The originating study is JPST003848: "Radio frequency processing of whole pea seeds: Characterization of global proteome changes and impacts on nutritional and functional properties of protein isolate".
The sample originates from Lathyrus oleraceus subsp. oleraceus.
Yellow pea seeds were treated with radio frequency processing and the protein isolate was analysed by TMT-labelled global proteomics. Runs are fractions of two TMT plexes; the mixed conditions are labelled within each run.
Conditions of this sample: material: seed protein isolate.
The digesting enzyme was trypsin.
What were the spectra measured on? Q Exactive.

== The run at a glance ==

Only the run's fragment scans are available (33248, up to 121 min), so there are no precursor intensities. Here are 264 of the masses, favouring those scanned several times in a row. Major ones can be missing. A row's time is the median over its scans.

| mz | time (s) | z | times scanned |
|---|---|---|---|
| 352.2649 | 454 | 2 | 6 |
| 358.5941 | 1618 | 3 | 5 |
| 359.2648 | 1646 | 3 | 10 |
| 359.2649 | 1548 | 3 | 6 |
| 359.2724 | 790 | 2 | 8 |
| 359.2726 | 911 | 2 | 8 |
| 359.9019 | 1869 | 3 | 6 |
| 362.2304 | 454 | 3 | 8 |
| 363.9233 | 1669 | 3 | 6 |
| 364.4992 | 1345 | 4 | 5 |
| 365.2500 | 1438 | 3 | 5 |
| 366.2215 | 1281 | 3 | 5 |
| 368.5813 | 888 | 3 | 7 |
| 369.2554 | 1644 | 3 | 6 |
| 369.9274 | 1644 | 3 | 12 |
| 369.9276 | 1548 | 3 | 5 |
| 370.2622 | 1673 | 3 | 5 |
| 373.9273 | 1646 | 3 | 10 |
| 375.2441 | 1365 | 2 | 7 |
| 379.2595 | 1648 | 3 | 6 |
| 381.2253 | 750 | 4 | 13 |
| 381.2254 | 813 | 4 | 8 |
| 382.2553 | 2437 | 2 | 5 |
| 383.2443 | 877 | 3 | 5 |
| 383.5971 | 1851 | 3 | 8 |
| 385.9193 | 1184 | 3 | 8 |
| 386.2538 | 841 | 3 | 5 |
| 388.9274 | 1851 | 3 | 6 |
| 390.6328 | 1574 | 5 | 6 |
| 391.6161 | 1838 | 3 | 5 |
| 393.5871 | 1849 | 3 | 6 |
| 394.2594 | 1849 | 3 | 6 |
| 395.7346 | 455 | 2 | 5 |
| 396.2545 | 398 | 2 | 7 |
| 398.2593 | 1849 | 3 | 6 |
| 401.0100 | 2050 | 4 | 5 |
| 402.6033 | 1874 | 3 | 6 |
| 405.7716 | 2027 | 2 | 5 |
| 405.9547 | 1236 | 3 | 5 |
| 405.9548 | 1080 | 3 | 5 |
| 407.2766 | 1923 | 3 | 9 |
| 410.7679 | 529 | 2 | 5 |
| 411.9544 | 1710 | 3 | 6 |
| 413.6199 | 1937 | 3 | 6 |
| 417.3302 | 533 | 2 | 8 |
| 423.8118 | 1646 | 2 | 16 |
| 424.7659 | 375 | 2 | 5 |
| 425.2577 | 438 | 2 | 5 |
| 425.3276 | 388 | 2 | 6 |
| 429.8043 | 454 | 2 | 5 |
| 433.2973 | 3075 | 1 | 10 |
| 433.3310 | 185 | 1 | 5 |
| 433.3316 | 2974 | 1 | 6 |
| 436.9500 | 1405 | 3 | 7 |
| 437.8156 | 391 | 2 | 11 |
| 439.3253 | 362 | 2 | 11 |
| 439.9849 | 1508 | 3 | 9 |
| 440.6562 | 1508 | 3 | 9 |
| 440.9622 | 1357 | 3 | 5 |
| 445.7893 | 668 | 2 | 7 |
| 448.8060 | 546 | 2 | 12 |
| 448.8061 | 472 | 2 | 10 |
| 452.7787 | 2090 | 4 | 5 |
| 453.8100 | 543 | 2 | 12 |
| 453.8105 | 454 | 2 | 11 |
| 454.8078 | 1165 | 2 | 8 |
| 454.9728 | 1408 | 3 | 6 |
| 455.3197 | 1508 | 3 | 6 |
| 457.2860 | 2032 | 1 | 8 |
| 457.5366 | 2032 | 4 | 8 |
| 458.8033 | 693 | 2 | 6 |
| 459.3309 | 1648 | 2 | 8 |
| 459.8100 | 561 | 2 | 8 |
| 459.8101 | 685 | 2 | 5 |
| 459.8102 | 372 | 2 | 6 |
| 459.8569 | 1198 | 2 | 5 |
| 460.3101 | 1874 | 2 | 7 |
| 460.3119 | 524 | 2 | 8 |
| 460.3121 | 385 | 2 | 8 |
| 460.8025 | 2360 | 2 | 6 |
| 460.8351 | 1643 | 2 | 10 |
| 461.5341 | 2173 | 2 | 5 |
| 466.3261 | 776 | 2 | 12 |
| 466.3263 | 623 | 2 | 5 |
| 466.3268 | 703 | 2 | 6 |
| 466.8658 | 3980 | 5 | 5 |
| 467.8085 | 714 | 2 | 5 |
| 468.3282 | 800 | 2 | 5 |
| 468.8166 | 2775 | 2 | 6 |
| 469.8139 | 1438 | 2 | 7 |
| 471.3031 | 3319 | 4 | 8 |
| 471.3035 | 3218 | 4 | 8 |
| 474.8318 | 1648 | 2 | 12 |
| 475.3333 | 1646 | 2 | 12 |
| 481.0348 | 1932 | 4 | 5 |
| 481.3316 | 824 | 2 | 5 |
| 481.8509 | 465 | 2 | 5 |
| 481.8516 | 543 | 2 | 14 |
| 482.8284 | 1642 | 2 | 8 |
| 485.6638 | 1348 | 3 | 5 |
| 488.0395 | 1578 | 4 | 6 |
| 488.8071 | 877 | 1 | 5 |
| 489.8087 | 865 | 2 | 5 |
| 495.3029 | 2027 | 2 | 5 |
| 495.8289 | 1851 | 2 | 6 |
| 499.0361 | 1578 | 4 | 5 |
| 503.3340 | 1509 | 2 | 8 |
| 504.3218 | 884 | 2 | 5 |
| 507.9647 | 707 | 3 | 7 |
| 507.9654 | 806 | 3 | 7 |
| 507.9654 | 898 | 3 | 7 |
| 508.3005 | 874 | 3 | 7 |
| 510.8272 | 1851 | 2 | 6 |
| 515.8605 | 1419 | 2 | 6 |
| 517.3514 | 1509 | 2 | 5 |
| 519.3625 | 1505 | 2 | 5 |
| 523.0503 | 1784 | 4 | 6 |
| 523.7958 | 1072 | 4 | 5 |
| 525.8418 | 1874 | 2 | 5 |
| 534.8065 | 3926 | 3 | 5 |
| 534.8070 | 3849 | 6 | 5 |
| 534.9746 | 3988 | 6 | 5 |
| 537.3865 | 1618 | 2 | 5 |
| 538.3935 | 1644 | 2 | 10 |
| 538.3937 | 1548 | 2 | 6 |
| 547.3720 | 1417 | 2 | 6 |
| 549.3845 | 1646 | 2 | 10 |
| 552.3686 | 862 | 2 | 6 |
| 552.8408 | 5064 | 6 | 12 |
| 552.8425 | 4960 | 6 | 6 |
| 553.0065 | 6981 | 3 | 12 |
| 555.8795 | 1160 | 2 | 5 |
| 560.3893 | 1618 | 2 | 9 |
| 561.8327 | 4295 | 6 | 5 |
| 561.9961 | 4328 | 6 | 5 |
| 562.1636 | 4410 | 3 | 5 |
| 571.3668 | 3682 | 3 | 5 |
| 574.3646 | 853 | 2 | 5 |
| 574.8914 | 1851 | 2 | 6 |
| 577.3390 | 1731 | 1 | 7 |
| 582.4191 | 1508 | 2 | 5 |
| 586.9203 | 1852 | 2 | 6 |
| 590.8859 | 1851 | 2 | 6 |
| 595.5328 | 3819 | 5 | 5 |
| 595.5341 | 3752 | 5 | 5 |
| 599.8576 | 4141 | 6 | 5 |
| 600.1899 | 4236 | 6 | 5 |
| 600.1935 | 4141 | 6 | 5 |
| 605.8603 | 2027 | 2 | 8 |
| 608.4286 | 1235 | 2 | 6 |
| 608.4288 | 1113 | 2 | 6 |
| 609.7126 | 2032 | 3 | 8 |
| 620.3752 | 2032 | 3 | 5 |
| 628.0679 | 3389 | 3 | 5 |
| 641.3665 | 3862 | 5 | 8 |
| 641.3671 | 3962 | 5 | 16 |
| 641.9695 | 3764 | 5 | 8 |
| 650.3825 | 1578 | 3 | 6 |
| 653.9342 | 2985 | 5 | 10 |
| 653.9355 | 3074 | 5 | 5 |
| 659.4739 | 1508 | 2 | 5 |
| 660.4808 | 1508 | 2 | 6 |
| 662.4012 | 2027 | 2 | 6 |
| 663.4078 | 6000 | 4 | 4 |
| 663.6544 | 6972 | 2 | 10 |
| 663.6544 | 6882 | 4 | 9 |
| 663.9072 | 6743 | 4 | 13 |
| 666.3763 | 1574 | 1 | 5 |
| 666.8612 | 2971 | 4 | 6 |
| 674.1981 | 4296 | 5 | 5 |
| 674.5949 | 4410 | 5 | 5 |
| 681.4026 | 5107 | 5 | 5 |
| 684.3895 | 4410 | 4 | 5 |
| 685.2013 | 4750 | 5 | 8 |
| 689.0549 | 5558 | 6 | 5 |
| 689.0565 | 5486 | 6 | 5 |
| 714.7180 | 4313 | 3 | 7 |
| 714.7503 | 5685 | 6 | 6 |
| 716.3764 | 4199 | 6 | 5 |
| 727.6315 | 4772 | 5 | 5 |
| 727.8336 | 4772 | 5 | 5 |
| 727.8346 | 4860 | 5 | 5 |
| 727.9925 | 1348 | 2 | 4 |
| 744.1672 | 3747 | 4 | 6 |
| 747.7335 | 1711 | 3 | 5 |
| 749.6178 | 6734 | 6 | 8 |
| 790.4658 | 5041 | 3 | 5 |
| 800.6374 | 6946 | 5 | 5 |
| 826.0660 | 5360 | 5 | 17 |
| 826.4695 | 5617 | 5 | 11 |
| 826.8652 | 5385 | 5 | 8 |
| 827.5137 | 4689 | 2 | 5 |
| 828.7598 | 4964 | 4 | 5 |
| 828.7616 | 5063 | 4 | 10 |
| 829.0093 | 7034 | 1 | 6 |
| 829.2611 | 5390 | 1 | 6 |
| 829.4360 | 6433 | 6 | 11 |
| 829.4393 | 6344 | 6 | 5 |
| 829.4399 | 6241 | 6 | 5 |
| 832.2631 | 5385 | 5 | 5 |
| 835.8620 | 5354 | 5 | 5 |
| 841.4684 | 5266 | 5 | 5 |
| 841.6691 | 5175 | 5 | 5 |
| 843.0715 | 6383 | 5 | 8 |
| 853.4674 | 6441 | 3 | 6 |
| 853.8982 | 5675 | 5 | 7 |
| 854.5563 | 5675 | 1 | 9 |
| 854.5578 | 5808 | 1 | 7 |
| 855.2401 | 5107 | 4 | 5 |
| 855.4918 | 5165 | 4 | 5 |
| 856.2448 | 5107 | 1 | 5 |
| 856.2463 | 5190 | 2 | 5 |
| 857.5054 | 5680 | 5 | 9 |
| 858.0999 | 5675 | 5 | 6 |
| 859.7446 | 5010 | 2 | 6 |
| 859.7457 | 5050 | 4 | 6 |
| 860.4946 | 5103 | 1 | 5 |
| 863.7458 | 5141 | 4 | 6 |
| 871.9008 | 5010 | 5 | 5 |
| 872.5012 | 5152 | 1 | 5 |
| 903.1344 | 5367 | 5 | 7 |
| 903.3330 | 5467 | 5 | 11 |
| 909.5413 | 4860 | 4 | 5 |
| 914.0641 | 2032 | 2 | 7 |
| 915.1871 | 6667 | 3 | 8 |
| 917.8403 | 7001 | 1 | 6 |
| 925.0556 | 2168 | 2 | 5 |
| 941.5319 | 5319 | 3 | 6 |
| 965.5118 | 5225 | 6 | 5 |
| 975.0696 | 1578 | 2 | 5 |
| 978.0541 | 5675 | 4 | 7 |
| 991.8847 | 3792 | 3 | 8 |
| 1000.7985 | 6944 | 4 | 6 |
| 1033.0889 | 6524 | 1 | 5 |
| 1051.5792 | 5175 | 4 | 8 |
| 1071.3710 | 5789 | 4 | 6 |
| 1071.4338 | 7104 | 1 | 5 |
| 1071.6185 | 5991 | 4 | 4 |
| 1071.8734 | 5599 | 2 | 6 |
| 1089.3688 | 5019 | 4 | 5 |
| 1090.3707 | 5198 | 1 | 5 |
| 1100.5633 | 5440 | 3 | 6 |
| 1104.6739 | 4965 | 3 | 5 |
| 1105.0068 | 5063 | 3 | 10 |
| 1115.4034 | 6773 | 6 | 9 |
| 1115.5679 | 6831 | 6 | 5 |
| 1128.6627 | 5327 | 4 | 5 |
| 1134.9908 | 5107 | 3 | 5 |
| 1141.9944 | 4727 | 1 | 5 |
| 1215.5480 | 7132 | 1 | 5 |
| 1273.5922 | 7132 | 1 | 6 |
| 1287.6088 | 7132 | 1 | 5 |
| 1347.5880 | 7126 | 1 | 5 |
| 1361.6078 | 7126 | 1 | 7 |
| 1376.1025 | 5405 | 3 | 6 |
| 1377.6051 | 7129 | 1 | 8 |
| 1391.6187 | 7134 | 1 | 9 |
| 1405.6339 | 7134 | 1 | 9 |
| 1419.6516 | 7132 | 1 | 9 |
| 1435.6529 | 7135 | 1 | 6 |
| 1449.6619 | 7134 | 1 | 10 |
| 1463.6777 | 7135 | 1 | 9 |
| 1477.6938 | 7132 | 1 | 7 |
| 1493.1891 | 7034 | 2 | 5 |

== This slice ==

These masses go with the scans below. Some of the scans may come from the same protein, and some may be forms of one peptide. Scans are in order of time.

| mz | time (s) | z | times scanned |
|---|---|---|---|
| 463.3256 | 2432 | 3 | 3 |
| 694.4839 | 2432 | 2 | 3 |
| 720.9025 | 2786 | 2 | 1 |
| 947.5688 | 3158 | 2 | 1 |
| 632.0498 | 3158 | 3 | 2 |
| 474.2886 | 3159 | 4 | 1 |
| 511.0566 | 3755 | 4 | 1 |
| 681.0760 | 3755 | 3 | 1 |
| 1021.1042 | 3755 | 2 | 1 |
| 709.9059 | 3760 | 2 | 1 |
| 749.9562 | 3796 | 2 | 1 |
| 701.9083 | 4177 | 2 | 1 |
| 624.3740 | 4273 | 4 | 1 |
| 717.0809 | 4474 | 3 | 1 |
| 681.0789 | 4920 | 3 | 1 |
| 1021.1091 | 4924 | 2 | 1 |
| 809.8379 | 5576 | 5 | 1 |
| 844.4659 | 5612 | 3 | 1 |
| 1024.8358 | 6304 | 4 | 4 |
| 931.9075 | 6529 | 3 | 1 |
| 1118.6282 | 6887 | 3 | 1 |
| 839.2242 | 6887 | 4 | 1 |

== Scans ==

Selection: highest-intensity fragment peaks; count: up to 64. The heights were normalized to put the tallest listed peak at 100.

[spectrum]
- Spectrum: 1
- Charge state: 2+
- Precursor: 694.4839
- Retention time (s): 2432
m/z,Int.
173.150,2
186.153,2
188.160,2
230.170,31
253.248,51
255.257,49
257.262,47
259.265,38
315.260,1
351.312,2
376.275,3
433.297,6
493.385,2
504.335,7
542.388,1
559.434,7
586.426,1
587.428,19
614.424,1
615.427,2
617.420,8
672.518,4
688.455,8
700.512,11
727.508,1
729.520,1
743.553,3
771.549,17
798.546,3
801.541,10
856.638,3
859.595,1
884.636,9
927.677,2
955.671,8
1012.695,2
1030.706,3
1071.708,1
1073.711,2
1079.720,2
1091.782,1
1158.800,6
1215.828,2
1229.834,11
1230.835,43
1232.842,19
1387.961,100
Ranking:
1. [+229.1629]-K[+229.1629]LALAGK[+229.1629]	99%
Annotation:
tag ion 230.17
y1+ 376.28
y2+ 433.30
y3+ 504.34
a1+ 559.43
b1+ 587.43
y4+ 617.42
a2+ 672.52
y5+ 688.46
b2+ 700.51
a3+ 743.55
b3+ 771.55
y6+ 801.54
a4+ 856.64
b4+ 884.64
a5+ 927.68
b5+ 955.67
b6+ 1012.70
parent+ 1387.96

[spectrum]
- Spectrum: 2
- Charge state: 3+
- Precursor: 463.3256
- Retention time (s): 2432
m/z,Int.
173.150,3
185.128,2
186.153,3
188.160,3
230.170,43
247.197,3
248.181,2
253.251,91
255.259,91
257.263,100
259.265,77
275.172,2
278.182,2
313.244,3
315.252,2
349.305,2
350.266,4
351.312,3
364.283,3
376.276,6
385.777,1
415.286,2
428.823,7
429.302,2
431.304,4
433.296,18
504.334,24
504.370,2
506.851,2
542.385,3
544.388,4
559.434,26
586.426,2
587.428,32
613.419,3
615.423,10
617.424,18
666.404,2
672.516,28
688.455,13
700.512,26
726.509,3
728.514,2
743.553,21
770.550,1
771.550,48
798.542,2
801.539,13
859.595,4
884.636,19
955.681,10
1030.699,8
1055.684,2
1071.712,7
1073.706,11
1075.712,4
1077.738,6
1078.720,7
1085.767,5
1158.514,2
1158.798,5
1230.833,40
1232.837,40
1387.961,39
The same neutral mass as scan 1, at another charge and at about the same time. Recurring here: that scan's b3+, b4+, y1+, y2+, y3+, y4+, y5+ and y6+.
Ranking:
1. [+229.1629]-K[+229.1629]LALAGK[+229.1629]	99%
Annotation:
tag ion 230.17
y1+ 376.28
y2-H2O+ 415.29
y2+ 433.30
y3+ 504.33
b6++ 506.85
a1+ 559.43
b1+ 587.43
y4+ 617.42
a2+ 672.52
y5+ 688.46
b2+ 700.51
a3+ 743.55
b3+ 771.55
y6+ 801.54
b4+ 884.64
parent+ 1387.96

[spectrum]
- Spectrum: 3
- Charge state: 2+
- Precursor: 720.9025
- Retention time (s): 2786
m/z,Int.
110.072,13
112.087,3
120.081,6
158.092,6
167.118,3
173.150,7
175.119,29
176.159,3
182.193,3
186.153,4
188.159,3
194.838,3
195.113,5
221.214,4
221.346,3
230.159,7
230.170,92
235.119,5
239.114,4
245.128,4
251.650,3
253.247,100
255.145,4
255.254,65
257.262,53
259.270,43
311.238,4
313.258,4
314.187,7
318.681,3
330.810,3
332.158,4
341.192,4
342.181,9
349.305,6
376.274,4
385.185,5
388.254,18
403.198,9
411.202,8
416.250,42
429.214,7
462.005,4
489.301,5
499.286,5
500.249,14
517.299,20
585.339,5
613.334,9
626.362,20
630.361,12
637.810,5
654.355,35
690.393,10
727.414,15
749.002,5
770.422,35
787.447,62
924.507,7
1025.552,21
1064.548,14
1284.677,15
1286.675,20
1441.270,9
Ranking:
1. [+229.1629]-WTHPPFSAIR	99%
Annotation:
H immonium 110.07
R-NH3 immonium 112.09
F immonium 120.08
y1-NH3+ 158.09
y1+ 175.12
tag ion 230.17
int PFS 332.16
int PPF 342.18
a1+ 388.25
int PFSA 403.20
b1+ 416.25
int PPFS 429.21
a2+ 489.30
b2-H2O+ 499.29
int PPFSA 500.25
b2+ 517.30
int PPFSAI 613.33
a3+ 626.36
b3+ 654.36
y6+ 690.39
y7-NH3+ 770.42
y7+ 787.45
y8+ 924.51
y9+ 1025.55
b7-H2O+ 1064.55

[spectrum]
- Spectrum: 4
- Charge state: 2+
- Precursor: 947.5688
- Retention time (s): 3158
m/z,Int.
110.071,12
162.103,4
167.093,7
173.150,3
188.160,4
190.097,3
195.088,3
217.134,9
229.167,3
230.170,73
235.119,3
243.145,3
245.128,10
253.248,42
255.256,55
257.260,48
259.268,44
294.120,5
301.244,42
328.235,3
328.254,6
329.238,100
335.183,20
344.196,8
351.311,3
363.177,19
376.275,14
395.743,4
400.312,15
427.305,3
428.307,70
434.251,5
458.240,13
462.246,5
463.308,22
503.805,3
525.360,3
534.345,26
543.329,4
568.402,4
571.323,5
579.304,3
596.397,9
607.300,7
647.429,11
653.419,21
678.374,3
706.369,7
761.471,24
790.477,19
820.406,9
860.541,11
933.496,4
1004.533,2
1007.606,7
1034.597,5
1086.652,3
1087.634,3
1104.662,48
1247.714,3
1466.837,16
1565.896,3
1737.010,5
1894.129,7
Ranking:
1. [+229.1629]-VVPAGHPFVNIASK[+229.1629]	99%
Annotation:
H immonium 110.07
int GH-CO 167.09
int GH 195.09
int PF-CO 217.13
tag ion 230.17
int HP 235.12
int PF 245.13
a1+ 301.24
b1+ 329.24
int PFV 344.20
int PAGH 363.18
y1+ 376.28
a2+ 400.31
b2+ 428.31
int PFVN 458.24
y2+ 463.31
b3+ 525.36
y3+ 534.35
a4+ 568.40
int PFVNI 571.32
b4+ 596.40
int PAGHPF 607.30
y4+ 647.43
b5+ 653.42
y5+ 761.47
b6+ 790.48
y6+ 860.54
y7+ 1007.61
b8+ 1034.60
y8-H2O+ 1086.65
y8-NH3+ 1087.63
y8+ 1104.66
b10+ 1247.71
y12+ 1466.84
y13+ 1565.90
parent+ 1894.13

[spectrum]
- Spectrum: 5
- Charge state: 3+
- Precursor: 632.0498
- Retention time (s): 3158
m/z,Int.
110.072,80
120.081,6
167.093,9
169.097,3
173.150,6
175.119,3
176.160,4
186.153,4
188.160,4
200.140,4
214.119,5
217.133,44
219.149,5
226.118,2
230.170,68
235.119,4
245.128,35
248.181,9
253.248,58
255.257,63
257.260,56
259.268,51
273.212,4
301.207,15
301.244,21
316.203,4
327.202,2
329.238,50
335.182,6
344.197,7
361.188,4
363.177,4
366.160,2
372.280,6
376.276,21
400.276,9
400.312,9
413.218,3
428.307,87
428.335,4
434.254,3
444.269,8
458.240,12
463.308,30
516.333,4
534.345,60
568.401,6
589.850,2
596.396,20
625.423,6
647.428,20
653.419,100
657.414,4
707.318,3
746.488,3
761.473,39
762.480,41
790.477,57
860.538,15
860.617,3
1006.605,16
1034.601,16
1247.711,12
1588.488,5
The same neutral mass as scan 4, at another charge and at about the same time. Shared peaks include scan 4's b8+, b10+, y1+, y2+, y3+, y4+, y5+ and y6+.
Ranking:
1. [+229.1629]-VVPAGHPFVNIASK[+229.1629]	99%
Annotation:
H immonium 110.07
F immonium 120.08
int PA 169.10
int VN 214.12
int PF-CO 217.13
int PAG 226.12
tag ion 230.17
int HP 235.12
int PF 245.13
a1+ 301.24
int VNI 327.20
b1+ 329.24
int PFV 344.20
int FVN 361.19
int PAGH 363.18
y1+ 376.28
a2+ 400.31
b2+ 428.31
b7++ 444.27
int PFVN 458.24
y2+ 463.31
y3-H2O+ 516.33
y3+ 534.35
a4+ 568.40
b4+ 596.40
a5+ 625.42
y4+ 647.43
b5+ 653.42
y5+ 761.47
a6+ 762.48
b6+ 790.48
y6+ 860.54
a8+ 1006.61
b8+ 1034.60
b10+ 1247.71

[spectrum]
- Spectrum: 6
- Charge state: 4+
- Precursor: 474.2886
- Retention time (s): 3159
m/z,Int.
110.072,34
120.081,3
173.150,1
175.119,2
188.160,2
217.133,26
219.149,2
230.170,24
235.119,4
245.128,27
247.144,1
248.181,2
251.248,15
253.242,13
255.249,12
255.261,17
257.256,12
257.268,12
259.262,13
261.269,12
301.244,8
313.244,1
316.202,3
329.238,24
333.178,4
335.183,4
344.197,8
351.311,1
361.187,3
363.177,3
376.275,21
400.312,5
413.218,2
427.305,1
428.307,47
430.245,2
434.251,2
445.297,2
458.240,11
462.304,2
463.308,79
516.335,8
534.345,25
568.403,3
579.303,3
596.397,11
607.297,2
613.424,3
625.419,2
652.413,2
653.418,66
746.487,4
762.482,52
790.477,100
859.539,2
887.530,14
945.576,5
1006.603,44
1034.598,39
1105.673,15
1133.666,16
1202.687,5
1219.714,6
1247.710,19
The same neutral mass as scan 4, in a different charge state and at about the same time. Recurring here: that scan's b4+, b5+, b6+, b8+, b10+, y1+, y2+ and y3+.
Ranking:
1. [+229.1629]-VVPAGHPFVNIASK[+229.1629]	99%
Annotation:
H immonium 110.07
F immonium 120.08
int PF-CO 217.13
int FV-CO 219.15
tag ion 230.17
int HP 235.12
int PF 245.13
int FV 247.14
a1+ 301.24
b1+ 329.24
int PFV 344.20
int FVN 361.19
int PAGH 363.18
y1+ 376.28
a2+ 400.31
b2+ 428.31
y2-H2O+ 445.30
int PFVN 458.24
y2+ 463.31
y3-H2O+ 516.34
y3+ 534.35
a4+ 568.40
b4+ 596.40
int PAGHPF 607.30
a5+ 625.42
b5+ 653.42
a6+ 762.48
b6+ 790.48
a7+ 859.54
b7+ 887.53
a8+ 1006.60
b8+ 1034.60
a9+ 1105.67
b9+ 1133.67
a10+ 1219.71
b10+ 1247.71

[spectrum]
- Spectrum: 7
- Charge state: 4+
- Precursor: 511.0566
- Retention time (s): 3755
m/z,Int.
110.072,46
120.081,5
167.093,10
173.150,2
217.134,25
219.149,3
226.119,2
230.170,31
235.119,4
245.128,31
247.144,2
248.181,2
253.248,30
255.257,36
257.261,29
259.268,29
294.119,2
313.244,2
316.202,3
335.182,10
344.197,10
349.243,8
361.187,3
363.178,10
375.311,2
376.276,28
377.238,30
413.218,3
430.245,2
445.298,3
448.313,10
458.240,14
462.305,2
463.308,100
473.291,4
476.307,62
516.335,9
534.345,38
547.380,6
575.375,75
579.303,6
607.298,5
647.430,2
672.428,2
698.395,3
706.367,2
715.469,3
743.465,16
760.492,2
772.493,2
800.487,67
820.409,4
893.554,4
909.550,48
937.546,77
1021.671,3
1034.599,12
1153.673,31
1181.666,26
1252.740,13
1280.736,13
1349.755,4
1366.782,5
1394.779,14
Compared with scan 5, the neutral mass is about 147.07 Da heavier. Shared peaks include that scan's y1+, y2+, y3+ and y4+. Shifted by that mass: that scan's b1+ to 476.31 (b2+ here), b2+ to 575.38 (b3+ here), b4+ to 743.47 (b5+ here), b5+ to 800.49 (b6+ here), b6+ to 937.55 (b7+ here).
Ranking:
1. [+229.1629]-FVVPAGHPFVNIASK[+229.1629]	99%
Annotation:
H immonium 110.07
F immonium 120.08
int PF-CO 217.13
int FV-CO 219.15
int PAG 226.12
tag ion 230.17
int HP 235.12
int PF 245.13
int FV 247.14
int PFV 344.20
a1+ 349.24
int FVN 361.19
int PAGH 363.18
y1+ 376.28
b1+ 377.24
y2-H2O+ 445.30
a2+ 448.31
int PFVN 458.24
y2+ 463.31
b2+ 476.31
y3-H2O+ 516.34
y3+ 534.35
a3+ 547.38
b3+ 575.38
int PAGHPF 607.30
y4+ 647.43
b4+ 672.43
a5+ 715.47
b5+ 743.47
a6+ 772.49
b6+ 800.49
a7+ 909.55
b7+ 937.55
b8+ 1034.60
a9+ 1153.67
b9+ 1181.67
a10+ 1252.74
b10+ 1280.74
a11+ 1366.78
b11+ 1394.78

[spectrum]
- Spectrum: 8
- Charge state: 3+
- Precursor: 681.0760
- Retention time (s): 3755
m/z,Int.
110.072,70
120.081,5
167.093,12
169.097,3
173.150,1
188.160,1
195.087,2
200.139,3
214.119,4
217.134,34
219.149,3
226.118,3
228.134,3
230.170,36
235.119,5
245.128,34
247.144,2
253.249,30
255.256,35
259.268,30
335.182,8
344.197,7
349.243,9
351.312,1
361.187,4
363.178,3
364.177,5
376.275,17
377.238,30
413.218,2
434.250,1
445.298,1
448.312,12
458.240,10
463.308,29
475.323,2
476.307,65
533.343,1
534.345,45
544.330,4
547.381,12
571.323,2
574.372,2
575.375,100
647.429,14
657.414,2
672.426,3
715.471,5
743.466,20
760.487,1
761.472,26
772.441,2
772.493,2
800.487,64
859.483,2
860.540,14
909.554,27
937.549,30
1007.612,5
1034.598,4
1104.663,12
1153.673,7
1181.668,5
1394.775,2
The same neutral mass as scan 7, in a different charge state and at about the same time. Recurring here: scan 7's b7+, b8+, b9+, b11+, y1+, y2+, y3+ and y4+.
Ranking:
1. [+229.1629]-FVVPAGHPFVNIASK[+229.1629]	99%
Annotation:
H immonium 110.07
F immonium 120.08
int GH-CO 167.09
int PA 169.10
int GH 195.09
int NI-CO 200.14
int VN 214.12
int PF-CO 217.13
int FV-CO 219.15
int PAG 226.12
int NI 228.13
tag ion 230.17
int HP 235.12
int PF 245.13
int FV 247.14
int PFV 344.20
a1+ 349.24
int FVN 361.19
int PAGH 363.18
y1+ 376.28
b1+ 377.24
y2-H2O+ 445.30
a2+ 448.31
int PFVN 458.24
y2+ 463.31
b2+ 476.31
y3+ 534.35
a3+ 547.38
int PFVNI 571.32
b3+ 575.38
y4+ 647.43
b4+ 672.43
a5+ 715.47
b5+ 743.47
y5+ 761.47
a6+ 772.49
b6+ 800.49
y6+ 860.54
a7+ 909.55
b7+ 937.55
y7+ 1007.61
b8+ 1034.60
y8+ 1104.66
a9+ 1153.67
b9+ 1181.67
b11+ 1394.78

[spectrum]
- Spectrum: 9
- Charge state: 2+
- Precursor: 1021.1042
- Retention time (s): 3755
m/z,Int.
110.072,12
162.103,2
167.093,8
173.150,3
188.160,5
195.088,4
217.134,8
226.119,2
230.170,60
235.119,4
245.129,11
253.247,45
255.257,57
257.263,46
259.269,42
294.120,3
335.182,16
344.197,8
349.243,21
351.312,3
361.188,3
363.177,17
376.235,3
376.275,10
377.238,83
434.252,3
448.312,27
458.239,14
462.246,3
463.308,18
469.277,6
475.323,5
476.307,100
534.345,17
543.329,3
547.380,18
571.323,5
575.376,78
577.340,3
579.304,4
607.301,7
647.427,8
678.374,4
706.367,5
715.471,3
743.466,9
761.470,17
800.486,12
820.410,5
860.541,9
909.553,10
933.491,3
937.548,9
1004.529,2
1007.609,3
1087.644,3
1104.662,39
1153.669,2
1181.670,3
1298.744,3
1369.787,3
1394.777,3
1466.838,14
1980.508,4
The same neutral mass as scan 7, in a different charge state and at about the same time. Shared peaks include scan 7's b6+, b7+, b9+, b11+, y1+, y2+, y3+ and y4+.
Ranking:
1. [+229.1629]-FVVPAGHPFVNIASK[+229.1629]	99%
Annotation:
H immonium 110.07
int GH-CO 167.09
int GH 195.09
int PF-CO 217.13
int PAG 226.12
tag ion 230.17
int HP 235.12
int PF 245.13
int PFV 344.20
a1+ 349.24
int FVN 361.19
int PAGH 363.18
y1+ 376.28
b1+ 377.24
a2+ 448.31
int PFVN 458.24
y2+ 463.31
b7++ 469.28
b2+ 476.31
y3+ 534.35
a3+ 547.38
int PFVNI 571.32
b3+ 575.38
int PAGHPF 607.30
y4+ 647.43
a5+ 715.47
b5+ 743.47
y5+ 761.47
b6+ 800.49
y6+ 860.54
a7+ 909.55
b7+ 937.55
y7+ 1007.61
y8-NH3+ 1087.64
y8+ 1104.66
a9+ 1153.67
b9+ 1181.67
y10+ 1298.74
y11+ 1369.79
b11+ 1394.78
y12+ 1466.84

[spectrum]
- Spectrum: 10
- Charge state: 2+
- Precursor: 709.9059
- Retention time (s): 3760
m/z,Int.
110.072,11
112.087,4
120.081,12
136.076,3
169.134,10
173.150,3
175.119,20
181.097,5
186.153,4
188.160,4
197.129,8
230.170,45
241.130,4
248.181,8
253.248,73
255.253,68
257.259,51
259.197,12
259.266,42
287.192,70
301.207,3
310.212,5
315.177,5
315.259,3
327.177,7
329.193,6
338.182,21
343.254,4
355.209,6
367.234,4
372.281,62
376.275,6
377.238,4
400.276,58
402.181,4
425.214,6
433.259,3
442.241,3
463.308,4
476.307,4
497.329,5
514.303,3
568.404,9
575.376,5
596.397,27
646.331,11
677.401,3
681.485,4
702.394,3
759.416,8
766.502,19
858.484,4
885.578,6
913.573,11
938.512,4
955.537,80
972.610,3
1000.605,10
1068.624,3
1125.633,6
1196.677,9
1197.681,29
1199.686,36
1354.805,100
Ranking:
1. [+229.1629]-GIPVLGFSPM[+15.9949]R	99%
Annotation:
R-NH3 immonium 112.09
F immonium 120.08
y1+ 175.12
tag ion 230.17
a1+ 259.20
b1+ 287.19
int IPV 310.21
y3-CH4SO+ 355.21
int PVLG 367.23
a2+ 372.28
b2+ 400.28
y3-NH3+ 402.18
y4-CH4SO+ 442.24
b3+ 497.33
int PVLGF 514.30
a4+ 568.40
b4+ 596.40
y6-CH4SO+ 646.33
y7-CH4SO+ 759.42
b6+ 766.50
y8-CH4SO+ 858.48
a7+ 885.58
b7+ 913.57
y9-CH4SO+ 955.54
a8+ 972.61
b8+ 1000.61
y10-CH4SO+ 1068.62

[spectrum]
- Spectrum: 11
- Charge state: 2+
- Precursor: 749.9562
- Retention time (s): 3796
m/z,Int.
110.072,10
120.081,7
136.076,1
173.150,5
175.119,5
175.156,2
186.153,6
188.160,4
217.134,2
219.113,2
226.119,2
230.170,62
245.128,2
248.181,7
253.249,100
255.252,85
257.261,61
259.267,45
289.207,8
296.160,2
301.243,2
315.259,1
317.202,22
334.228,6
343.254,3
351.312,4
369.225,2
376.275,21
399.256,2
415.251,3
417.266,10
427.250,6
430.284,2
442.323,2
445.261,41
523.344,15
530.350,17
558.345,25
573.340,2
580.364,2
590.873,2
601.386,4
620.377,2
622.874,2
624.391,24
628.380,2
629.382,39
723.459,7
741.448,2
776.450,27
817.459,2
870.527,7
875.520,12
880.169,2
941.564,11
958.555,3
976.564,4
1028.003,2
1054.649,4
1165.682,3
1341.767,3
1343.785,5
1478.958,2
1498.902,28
Ranking:
1. [+229.1629]-SQIAFVTFK[+229.1629]	99%
Annotation:
F immonium 120.08
tag ion 230.17
a1+ 289.21
b1+ 317.20
y1+ 376.28
a2+ 417.27
b2-H2O+ 427.25
b2+ 445.26
y2+ 523.34
a3+ 530.35
b3+ 558.35
a4+ 601.39
y3+ 624.39
b4+ 629.38
y4+ 723.46
parent-NH3++ 741.45
b5+ 776.45
y5+ 870.53
b6+ 875.52
y6+ 941.56
b7-H2O+ 958.56
b7+ 976.56
y7+ 1054.65
y8-NH3+ 1165.68
parent+ 1498.90

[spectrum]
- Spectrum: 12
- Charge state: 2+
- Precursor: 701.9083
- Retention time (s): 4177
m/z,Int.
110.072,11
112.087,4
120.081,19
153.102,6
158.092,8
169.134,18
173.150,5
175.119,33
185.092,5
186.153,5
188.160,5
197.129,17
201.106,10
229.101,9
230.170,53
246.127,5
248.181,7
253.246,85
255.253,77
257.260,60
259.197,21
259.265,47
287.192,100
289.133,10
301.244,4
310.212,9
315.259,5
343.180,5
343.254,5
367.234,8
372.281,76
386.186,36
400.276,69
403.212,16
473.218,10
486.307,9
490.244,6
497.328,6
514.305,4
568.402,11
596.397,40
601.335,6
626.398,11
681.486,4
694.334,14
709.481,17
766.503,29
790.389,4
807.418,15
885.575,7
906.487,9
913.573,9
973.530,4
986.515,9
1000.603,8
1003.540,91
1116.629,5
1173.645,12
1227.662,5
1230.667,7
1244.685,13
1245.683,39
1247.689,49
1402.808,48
Relative to scan 10, this peptide measures about 16.00 Da lighter. Recurring here: scan 10's b1+, b2+, b3+, b4+, b6+, b7+, b8+ and y1+.
Ranking:
1. [+229.1629]-GIPVLGFSPMR	99%
Annotation:
R-NH3 immonium 112.09
F immonium 120.08
y1-NH3+ 158.09
int PV-CO 169.13
y1+ 175.12
int SP 185.09
int PV 197.13
int PM-CO 201.11
int PM 229.10
tag ion 230.17
a1+ 259.20
b1+ 287.19
y2-NH3+ 289.13
int IPV 310.21
int PVLG 367.23
a2+ 372.28
y3-NH3+ 386.19
b2+ 400.28
y3+ 403.21
y4-NH3+ 473.22
y4+ 490.24
b3+ 497.33
int PVLGF 514.31
a4+ 568.40
b4+ 596.40
int PVLGFS 601.34
a5+ 681.49
y6+ 694.33
b5+ 709.48
b6+ 766.50
y7-NH3+ 790.39
y7+ 807.42
a7+ 885.58
y8+ 906.49
b7+ 913.57
y9-NH3+ 986.52
b8+ 1000.60
y9+ 1003.54
y10+ 1116.63
parent+ 1402.81

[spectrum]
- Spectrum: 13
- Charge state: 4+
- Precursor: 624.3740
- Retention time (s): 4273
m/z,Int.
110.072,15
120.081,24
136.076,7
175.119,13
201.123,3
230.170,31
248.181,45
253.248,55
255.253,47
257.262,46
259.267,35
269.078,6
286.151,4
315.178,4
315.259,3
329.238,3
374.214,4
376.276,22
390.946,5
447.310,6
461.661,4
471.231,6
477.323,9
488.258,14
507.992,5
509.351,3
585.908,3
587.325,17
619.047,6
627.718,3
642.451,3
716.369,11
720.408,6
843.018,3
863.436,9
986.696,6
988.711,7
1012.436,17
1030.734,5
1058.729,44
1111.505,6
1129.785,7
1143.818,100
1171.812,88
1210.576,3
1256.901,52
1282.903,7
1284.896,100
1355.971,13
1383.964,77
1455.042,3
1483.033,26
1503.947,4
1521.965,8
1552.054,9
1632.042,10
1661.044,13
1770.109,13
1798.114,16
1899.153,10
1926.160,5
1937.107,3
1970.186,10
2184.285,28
Ranking:
1. [+229.1629]-K[+229.1629]K[+229.1629]NLIVVC[+45.9877]FEVNAQR	90%
Annotation:
F immonium 120.08
y1+ 175.12
tag ion 230.17
y2-NH3+ 286.15
y3+ 374.21
y4-NH3+ 471.23
y4+ 488.26
y5+ 587.33
y6+ 716.37
y7+ 863.44
y8+ 1012.44
a3+ 1030.73
b3+ 1058.73
y9+ 1111.51
a4+ 1143.82
b4+ 1171.81
y10+ 1210.58
a5+ 1256.90
b5+ 1284.90
a6+ 1355.97
b6+ 1383.96
a7+ 1455.04
b7+ 1483.03
b8+ 1632.04

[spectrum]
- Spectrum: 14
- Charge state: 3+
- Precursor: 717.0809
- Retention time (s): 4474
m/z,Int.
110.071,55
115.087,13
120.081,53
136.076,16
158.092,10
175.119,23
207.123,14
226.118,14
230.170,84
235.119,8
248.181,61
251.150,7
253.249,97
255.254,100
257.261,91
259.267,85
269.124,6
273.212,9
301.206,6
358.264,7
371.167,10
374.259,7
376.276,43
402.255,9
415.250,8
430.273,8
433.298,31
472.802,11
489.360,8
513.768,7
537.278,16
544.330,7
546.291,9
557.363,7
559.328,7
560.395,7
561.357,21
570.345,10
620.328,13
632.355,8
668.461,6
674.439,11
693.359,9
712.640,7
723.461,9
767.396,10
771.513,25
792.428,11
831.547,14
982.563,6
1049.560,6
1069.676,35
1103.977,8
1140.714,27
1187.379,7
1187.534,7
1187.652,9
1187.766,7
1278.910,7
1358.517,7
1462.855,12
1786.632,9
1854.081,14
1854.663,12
Ranking:
1. [+229.1629]-K[+229.1629]GQSPLAILMDFGSAR	65%
Annotation:
F immonium 120.08
y1-NH3+ 158.09
y1+ 175.12
tag ion 230.17
b4++ 430.27
y5+ 537.28
b6+ 1069.68
b7+ 1140.71

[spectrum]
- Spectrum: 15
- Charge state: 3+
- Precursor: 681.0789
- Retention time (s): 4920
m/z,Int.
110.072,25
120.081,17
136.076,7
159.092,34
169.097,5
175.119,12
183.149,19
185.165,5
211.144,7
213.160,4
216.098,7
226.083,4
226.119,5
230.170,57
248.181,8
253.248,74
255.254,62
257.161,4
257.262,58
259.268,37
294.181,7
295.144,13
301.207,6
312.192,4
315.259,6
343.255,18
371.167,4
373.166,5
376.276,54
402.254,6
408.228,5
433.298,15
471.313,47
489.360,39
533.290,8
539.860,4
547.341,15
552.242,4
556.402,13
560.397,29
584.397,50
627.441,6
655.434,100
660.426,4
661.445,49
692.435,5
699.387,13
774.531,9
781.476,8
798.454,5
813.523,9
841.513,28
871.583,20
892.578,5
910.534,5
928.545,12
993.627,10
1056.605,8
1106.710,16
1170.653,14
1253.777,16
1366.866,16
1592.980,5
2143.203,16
Ranking:
1. [+229.1629]-LQLAWSQNPLTALK[+229.1629]	99%
Annotation:
W immonium 159.09
int PL-CO 183.15
int PL 211.14
int SQ 216.10
tag ion 230.17
int PLT-H2O 294.18
int PLT 312.19
a1+ 315.26
b1+ 343.26
y1+ 376.28
b2+ 471.31
y2+ 489.36
a3+ 556.40
y3+ 560.40
b3+ 584.40
a4+ 627.44
b4+ 655.43
y4+ 661.45
y5+ 774.53
a5+ 813.52
b5+ 841.51
y6+ 871.58
b6-H2O+ 910.53
b6+ 928.55
b7+ 1056.61
b8+ 1170.65

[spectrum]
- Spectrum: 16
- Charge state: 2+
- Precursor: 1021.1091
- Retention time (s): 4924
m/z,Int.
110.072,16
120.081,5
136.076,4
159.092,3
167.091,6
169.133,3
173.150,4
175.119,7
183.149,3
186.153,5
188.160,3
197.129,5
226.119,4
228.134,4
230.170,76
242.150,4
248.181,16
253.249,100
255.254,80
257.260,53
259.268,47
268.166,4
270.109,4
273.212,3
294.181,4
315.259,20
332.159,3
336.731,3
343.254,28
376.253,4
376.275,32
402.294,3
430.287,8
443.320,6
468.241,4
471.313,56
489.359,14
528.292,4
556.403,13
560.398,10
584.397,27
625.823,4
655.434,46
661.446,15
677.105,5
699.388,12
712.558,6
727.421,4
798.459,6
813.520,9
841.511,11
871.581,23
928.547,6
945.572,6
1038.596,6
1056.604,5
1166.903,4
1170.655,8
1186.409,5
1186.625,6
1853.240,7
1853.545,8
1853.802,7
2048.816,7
Same neutral mass as scan 15, at another charge and at about the same time. Recurring here: that scan's b6+, b7+, b8+, y1+, y2+, y3+, y4+ and y6+.
Ranking:
1. [+229.1629]-LQLAWSQNPLTALK[+229.1629]	90%
Annotation:
W immonium 159.09
tag ion 230.17
a1+ 315.26
b1+ 343.25
y1+ 376.28
a2+ 443.32
b2+ 471.31
y2+ 489.36
a3+ 556.40
y3+ 560.40
b3+ 584.40
b4+ 655.43
y4+ 661.45
a5+ 813.52
b5+ 841.51
y6+ 871.58
b6+ 928.55
b7-H2O+ 1038.60
b7+ 1056.60
b8+ 1170.66

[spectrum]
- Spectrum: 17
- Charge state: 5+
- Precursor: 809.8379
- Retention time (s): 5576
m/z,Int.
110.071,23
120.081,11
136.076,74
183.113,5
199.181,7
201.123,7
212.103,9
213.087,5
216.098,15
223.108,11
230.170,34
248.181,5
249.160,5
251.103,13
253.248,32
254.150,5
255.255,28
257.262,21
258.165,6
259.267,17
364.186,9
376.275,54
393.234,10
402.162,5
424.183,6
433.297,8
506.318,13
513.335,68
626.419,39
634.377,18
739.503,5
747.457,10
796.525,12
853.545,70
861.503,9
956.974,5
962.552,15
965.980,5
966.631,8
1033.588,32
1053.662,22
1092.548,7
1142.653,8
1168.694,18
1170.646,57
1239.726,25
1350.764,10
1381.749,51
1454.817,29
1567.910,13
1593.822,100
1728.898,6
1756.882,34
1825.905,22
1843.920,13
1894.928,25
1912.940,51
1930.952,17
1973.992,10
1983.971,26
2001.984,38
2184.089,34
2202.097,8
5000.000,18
Ranking:
1. [+229.1629]-YLQINTAHPNPDYSSAISYLISQADSIGGILHK[+229.1629]	99%
Annotation:
H immonium 110.07
Y immonium 136.08
int IS-H2O 183.11
int IS 201.12
int PN 212.10
int PD 213.09
int NT 216.10
int YS-CO 223.11
tag ion 230.17
int YS 251.10
int ISY 364.19
y1+ 376.28
b1+ 393.23
int SQAD 402.16
int PNPD 424.18
b2+ 506.32
y2+ 513.34
y3+ 626.42
b3+ 634.38
y4+ 739.50
b4+ 747.46
y5+ 796.53
y6+ 853.55
b5+ 861.50
b15-H2O++ 956.97
b6+ 962.55
b15++ 965.98
y7+ 966.63
b7+ 1033.59
y8+ 1053.66
b18-H2O++ 1092.55
a8+ 1142.65
y9+ 1168.69
b8+ 1170.65
y10+ 1239.73
y11-NH3+ 1350.76
b10+ 1381.75
y12+ 1454.82
y13+ 1567.91
b12+ 1593.82
a13+ 1728.90
b13+ 1756.88
b14-H2O+ 1825.91
b14+ 1843.92
b15-H2O+ 1912.94
b15+ 1930.95
a16+ 1973.99
b16-H2O+ 1983.97
b16+ 2001.98
b18-H2O+ 2184.09
b18+ 2202.10

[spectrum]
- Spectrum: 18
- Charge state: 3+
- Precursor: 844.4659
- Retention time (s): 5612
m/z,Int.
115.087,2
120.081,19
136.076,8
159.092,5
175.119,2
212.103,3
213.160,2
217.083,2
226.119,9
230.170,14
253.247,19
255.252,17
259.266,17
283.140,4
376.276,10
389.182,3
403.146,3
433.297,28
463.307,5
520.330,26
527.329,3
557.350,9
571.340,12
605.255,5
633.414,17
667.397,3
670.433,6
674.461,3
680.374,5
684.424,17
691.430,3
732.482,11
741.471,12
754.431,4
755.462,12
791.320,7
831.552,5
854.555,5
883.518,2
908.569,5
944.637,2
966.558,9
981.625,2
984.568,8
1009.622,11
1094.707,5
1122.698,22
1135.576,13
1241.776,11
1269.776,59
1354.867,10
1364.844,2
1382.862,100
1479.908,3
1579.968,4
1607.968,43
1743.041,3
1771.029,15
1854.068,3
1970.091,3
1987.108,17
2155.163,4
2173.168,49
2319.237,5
Ranking:
1. [+229.1629]-GANVLAQTLLWPGVSDLTGSFR	90%
Annotation:
F immonium 120.08
W immonium 159.09
y1+ 175.12
tag ion 230.17
b4+ 571.34
b5-NH3+ 667.40
y6+ 680.37
b5+ 684.42
b6+ 755.46
b7+ 883.52
b8-H2O+ 966.56
b8+ 984.57
y11+ 1135.58
Further peaks fit a co-eluting peptide: [+229.1629]-SK[+229.1629]PHTLFLPQYTDADFILVVLSGK[+229.1629] (4+), giving y1+ 376.28, y2+ 433.30, y3+ 520.33, y4+ 633.41, b2+ 674.46, y5+ 732.48, y6+ 831.55, b4+ 908.57, y7+ 944.64, b5+ 1009.62, b6+ 1122.70, b7+ 1269.78, b8+ 1382.86, b9+ 1479.91, b10+ 1607.97, b11+ 1771.03, b13+ 1987.11, b15+ 2173.17

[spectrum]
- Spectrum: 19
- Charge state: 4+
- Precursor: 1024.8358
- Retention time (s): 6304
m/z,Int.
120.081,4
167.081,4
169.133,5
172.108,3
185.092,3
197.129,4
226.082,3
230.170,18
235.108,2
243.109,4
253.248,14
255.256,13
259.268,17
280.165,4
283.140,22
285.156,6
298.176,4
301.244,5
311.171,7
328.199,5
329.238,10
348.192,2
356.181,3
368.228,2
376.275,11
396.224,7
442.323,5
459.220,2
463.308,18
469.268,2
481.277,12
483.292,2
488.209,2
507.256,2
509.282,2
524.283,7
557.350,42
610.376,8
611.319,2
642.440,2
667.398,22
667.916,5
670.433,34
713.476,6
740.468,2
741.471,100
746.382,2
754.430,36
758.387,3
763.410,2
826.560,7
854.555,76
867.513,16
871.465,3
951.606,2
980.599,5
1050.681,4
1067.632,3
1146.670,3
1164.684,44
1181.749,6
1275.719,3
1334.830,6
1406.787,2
Ranking:
1. [+229.1629]-VLDLAIPVNRPGQIQSFLLSGNQNQPSILSGFSK[+229.1629]	75%
Annotation:
F immonium 120.08
int PS-H2O 167.08
int PV-CO 169.13
int PS 185.09
int PV 197.13
tag ion 230.17
int SF 235.11
int NQ 243.11
int PSI-H2O 280.17
int PGQ 283.14
int PSI 298.18
a1+ 301.24
int PVN 311.17
b1+ 329.24
int SFL 348.19
y1+ 376.28
int PGQI 396.22
b2+ 442.32
y2+ 463.31
int PGQIQ 524.28
b3+ 557.35
y3+ 610.38
int PGQIQS 611.32
a4+ 642.44
y4+ 667.40
b4+ 670.43
a5+ 713.48
b5+ 741.47
y5+ 754.43
a6+ 826.56
b6+ 854.56
y6+ 867.51
b7+ 951.61
y7+ 980.60
b8+ 1050.68
y8+ 1067.63
y9-H2O+ 1146.67
y9+ 1164.68
y10-NH3+ 1275.72
y11+ 1406.79

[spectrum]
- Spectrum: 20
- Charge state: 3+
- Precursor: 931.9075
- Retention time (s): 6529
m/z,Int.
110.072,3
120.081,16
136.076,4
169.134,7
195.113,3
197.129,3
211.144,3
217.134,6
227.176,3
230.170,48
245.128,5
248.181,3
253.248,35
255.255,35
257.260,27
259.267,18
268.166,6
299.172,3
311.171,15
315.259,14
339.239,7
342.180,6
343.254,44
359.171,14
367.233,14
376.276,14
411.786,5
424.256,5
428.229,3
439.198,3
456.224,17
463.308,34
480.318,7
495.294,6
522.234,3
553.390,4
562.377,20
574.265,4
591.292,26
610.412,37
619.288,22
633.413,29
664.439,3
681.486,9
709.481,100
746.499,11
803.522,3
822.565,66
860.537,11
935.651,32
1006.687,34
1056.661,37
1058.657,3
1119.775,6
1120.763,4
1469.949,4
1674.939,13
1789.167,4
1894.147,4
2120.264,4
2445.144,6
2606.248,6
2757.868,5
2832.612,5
Ranking:
1. [+229.1629]-IPLGVILAIPPFNYPVNLAVSK[+229.1629]	99%
Annotation:
F immonium 120.08
Y immonium 136.08
int PV-CO 169.13
int PP 195.11
int PV 197.13
int PL 211.14
int PF-CO 217.13
int IL 227.18
tag ion 230.17
int PF 245.13
int PLG 268.17
int NLA 299.17
int PVN 311.17
a1+ 315.26
int PPF 342.18
b1+ 343.25
int PFN 359.17
int PLGV 367.23
y1+ 376.28
int PVNL 424.26
int PPFN 456.22
y2+ 463.31
int PLGVI 480.32
int PVNLA 495.29
int PFNY 522.23
b3+ 553.39
y3+ 562.38
b4+ 610.41
int PPFNY 619.29
y4+ 633.41
a5+ 681.49
b5+ 709.48
y5+ 746.50
b6+ 822.57
y6+ 860.54
b7+ 935.65
b8+ 1006.69
y8+ 1056.66
b9+ 1119.78
y13+ 1674.94

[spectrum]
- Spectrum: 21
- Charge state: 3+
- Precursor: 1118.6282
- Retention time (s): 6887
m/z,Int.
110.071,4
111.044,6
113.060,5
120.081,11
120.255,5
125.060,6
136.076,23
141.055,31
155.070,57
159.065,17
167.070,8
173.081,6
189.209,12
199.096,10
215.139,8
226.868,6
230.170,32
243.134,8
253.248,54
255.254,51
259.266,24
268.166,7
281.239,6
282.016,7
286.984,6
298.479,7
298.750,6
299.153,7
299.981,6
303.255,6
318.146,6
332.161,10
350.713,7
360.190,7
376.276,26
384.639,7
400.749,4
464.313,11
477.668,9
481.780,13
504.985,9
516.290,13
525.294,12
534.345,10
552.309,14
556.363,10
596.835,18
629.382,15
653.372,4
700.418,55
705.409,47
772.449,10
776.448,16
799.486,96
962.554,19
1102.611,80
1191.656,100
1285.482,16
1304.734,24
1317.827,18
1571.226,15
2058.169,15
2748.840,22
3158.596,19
Ranking:
1. [+229.1629]-VGATAAVYSAAILEYLTAEVLELAGNASK[+229.1629]	90%
Annotation:
Y immonium 136.08
int LT 215.14
tag ion 230.17
int LE 243.13
y1+ 376.28
y3+ 534.35
b5+ 629.38
b6+ 700.42
y5+ 705.41
y6+ 776.45
b7+ 799.49
b8+ 962.55
b10-H2O+ 1102.61
b11+ 1191.66
b12+ 1304.73

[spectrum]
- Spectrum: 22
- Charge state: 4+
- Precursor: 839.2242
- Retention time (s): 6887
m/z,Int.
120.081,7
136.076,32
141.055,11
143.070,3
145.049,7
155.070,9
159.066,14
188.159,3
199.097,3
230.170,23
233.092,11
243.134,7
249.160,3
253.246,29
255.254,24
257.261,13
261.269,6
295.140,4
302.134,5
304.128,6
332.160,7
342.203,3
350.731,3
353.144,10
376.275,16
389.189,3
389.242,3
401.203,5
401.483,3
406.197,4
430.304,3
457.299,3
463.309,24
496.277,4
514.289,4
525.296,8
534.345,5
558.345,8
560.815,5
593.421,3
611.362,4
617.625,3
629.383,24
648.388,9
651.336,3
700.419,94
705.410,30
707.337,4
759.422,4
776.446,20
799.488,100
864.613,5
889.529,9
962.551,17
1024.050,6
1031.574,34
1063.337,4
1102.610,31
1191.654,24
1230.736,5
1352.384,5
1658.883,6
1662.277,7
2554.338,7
Same neutral mass as scan 21, at another charge and at about the same time. The peaks in common include scan 21's b6+, b7+, b8+, b11+, y1+, y3+, y5+ and y6+.
Ranking:
1. [+229.1629]-VGATAAVYSAAILEYLTAEVLELAGNASK[+229.1629]	99%
Annotation:
Y immonium 136.08
tag ion 230.17
int LE 243.13
int TAE 302.13
int EVL 342.20
y1+ 376.28
int TAEV 401.20
int LEY 406.20
b3+ 457.30
y2+ 463.31
y3+ 534.35
b4+ 558.35
b5+ 629.38
y4+ 648.39
b6+ 700.42
y5+ 705.41
y6-NH3+ 759.42
y6+ 776.45
b7+ 799.49
y7+ 889.53
b8+ 962.55
b9-H2O+ 1031.57
b10-H2O+ 1102.61
b11+ 1191.65
y10+ 1230.74

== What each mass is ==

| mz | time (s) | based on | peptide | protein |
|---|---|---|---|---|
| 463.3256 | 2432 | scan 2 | [+229.1629]-K[+229.1629]LALAGK[+229.1629] | p54 |
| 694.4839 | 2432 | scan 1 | [+229.1629]-K[+229.1629]LALAGK[+229.1629] | p54 |
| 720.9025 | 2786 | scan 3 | [+229.1629]-WTHPPFSAIR | N-acyl-aliphatic-L-amino acid amidohydrolase (A0A9D4YAH0) |
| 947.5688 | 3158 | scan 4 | [+229.1629]-VVPAGHPFVNIASK[+229.1629] | p54 |
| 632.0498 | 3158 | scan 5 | [+229.1629]-VVPAGHPFVNIASK[+229.1629] | p54 |
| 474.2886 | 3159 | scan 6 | [+229.1629]-VVPAGHPFVNIASK[+229.1629] | p54 |
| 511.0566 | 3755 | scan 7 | [+229.1629]-FVVPAGHPFVNIASK[+229.1629] | p54 |
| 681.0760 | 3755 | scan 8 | [+229.1629]-FVVPAGHPFVNIASK[+229.1629] | p54 |
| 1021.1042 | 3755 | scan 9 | [+229.1629]-FVVPAGHPFVNIASK[+229.1629] | p54 |
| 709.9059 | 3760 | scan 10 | [+229.1629]-GIPVLGFSPM[+15.9949]R | N-acyl-aliphatic-L-amino acid amidohydrolase (A0A9D4YAH0) |
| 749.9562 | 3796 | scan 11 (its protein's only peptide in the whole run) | [+229.1629]-SQIAFVTFK[+229.1629] | RRM domain-containing protein (A0A9D4XFN8) (rests on one peptide) |
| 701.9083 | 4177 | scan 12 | [+229.1629]-GIPVLGFSPMR | N-acyl-aliphatic-L-amino acid amidohydrolase (A0A9D4YAH0) |
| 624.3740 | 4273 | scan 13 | [+229.1629]-K[+229.1629]K[+229.1629]NLIVVC[+45.9877]FEVNAQR | p54 |
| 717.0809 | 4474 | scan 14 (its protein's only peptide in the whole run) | [+229.1629]-K[+229.1629]GQSPLAILMDFGSAR (uncertain) | non-specific serine/threonine protein kinase (A0A9D4XAA1), if the peptide is right (rests on one peptide) |
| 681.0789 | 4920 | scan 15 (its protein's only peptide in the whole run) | [+229.1629]-LQLAWSQNPLTALK[+229.1629] | Plant/T31B5-30 protein (A0A9D5BCE7) (rests on one peptide) |
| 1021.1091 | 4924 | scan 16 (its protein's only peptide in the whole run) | [+229.1629]-LQLAWSQNPLTALK[+229.1629] | Plant/T31B5-30 protein (A0A9D5BCE7) (rests on one peptide) |
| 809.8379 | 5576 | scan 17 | [+229.1629]-YLQINTAHPNPDYSSAISYLISQADSIGGILHK[+229.1629] | N-acyl-aliphatic-L-amino acid amidohydrolase (A0A9D4YAH0) |
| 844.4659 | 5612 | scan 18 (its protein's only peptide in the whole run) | [+229.1629]-GANVLAQTLLWPGVSDLTGSFR | Dolichol-phosphate mannosyltransferase subunit 1 (A0A9D4X741) (rests on one peptide) |
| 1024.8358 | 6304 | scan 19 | [+229.1629]-VLDLAIPVNRPGQIQSFLLSGNQNQPSILSGFSK[+229.1629] (uncertain) | - |
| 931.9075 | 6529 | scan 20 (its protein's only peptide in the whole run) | [+229.1629]-IPLGVILAIPPFNYPVNLAVSK[+229.1629] | GAPN (rests on one peptide) |
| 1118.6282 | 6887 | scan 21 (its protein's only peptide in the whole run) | [+229.1629]-VGATAAVYSAAILEYLTAEVLELAGNASK[+229.1629] | Histone H2A (A0A9D5AR46) (rests on one peptide) |
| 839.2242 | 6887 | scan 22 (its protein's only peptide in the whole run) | [+229.1629]-VGATAAVYSAAILEYLTAEVLELAGNASK[+229.1629] | Histone H2A (A0A9D5AR46) (rests on one peptide) |

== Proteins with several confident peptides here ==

- Scans 1, 2, 4, 5, 6, 7, 8, 9 and 13: 4 peptides of p54 protein (p54, O49927). These scans cover residues 394-423 and 426-432 of its 483 residues.
- Scans 3, 10, 12 and 17: 3 peptides of N-acyl-aliphatic-L-amino acid amidohydrolase (KIW84_022447, A0A9D4YAH0). These scans cover residues 62-94, 135-144 and 412-422 of its 462 residues.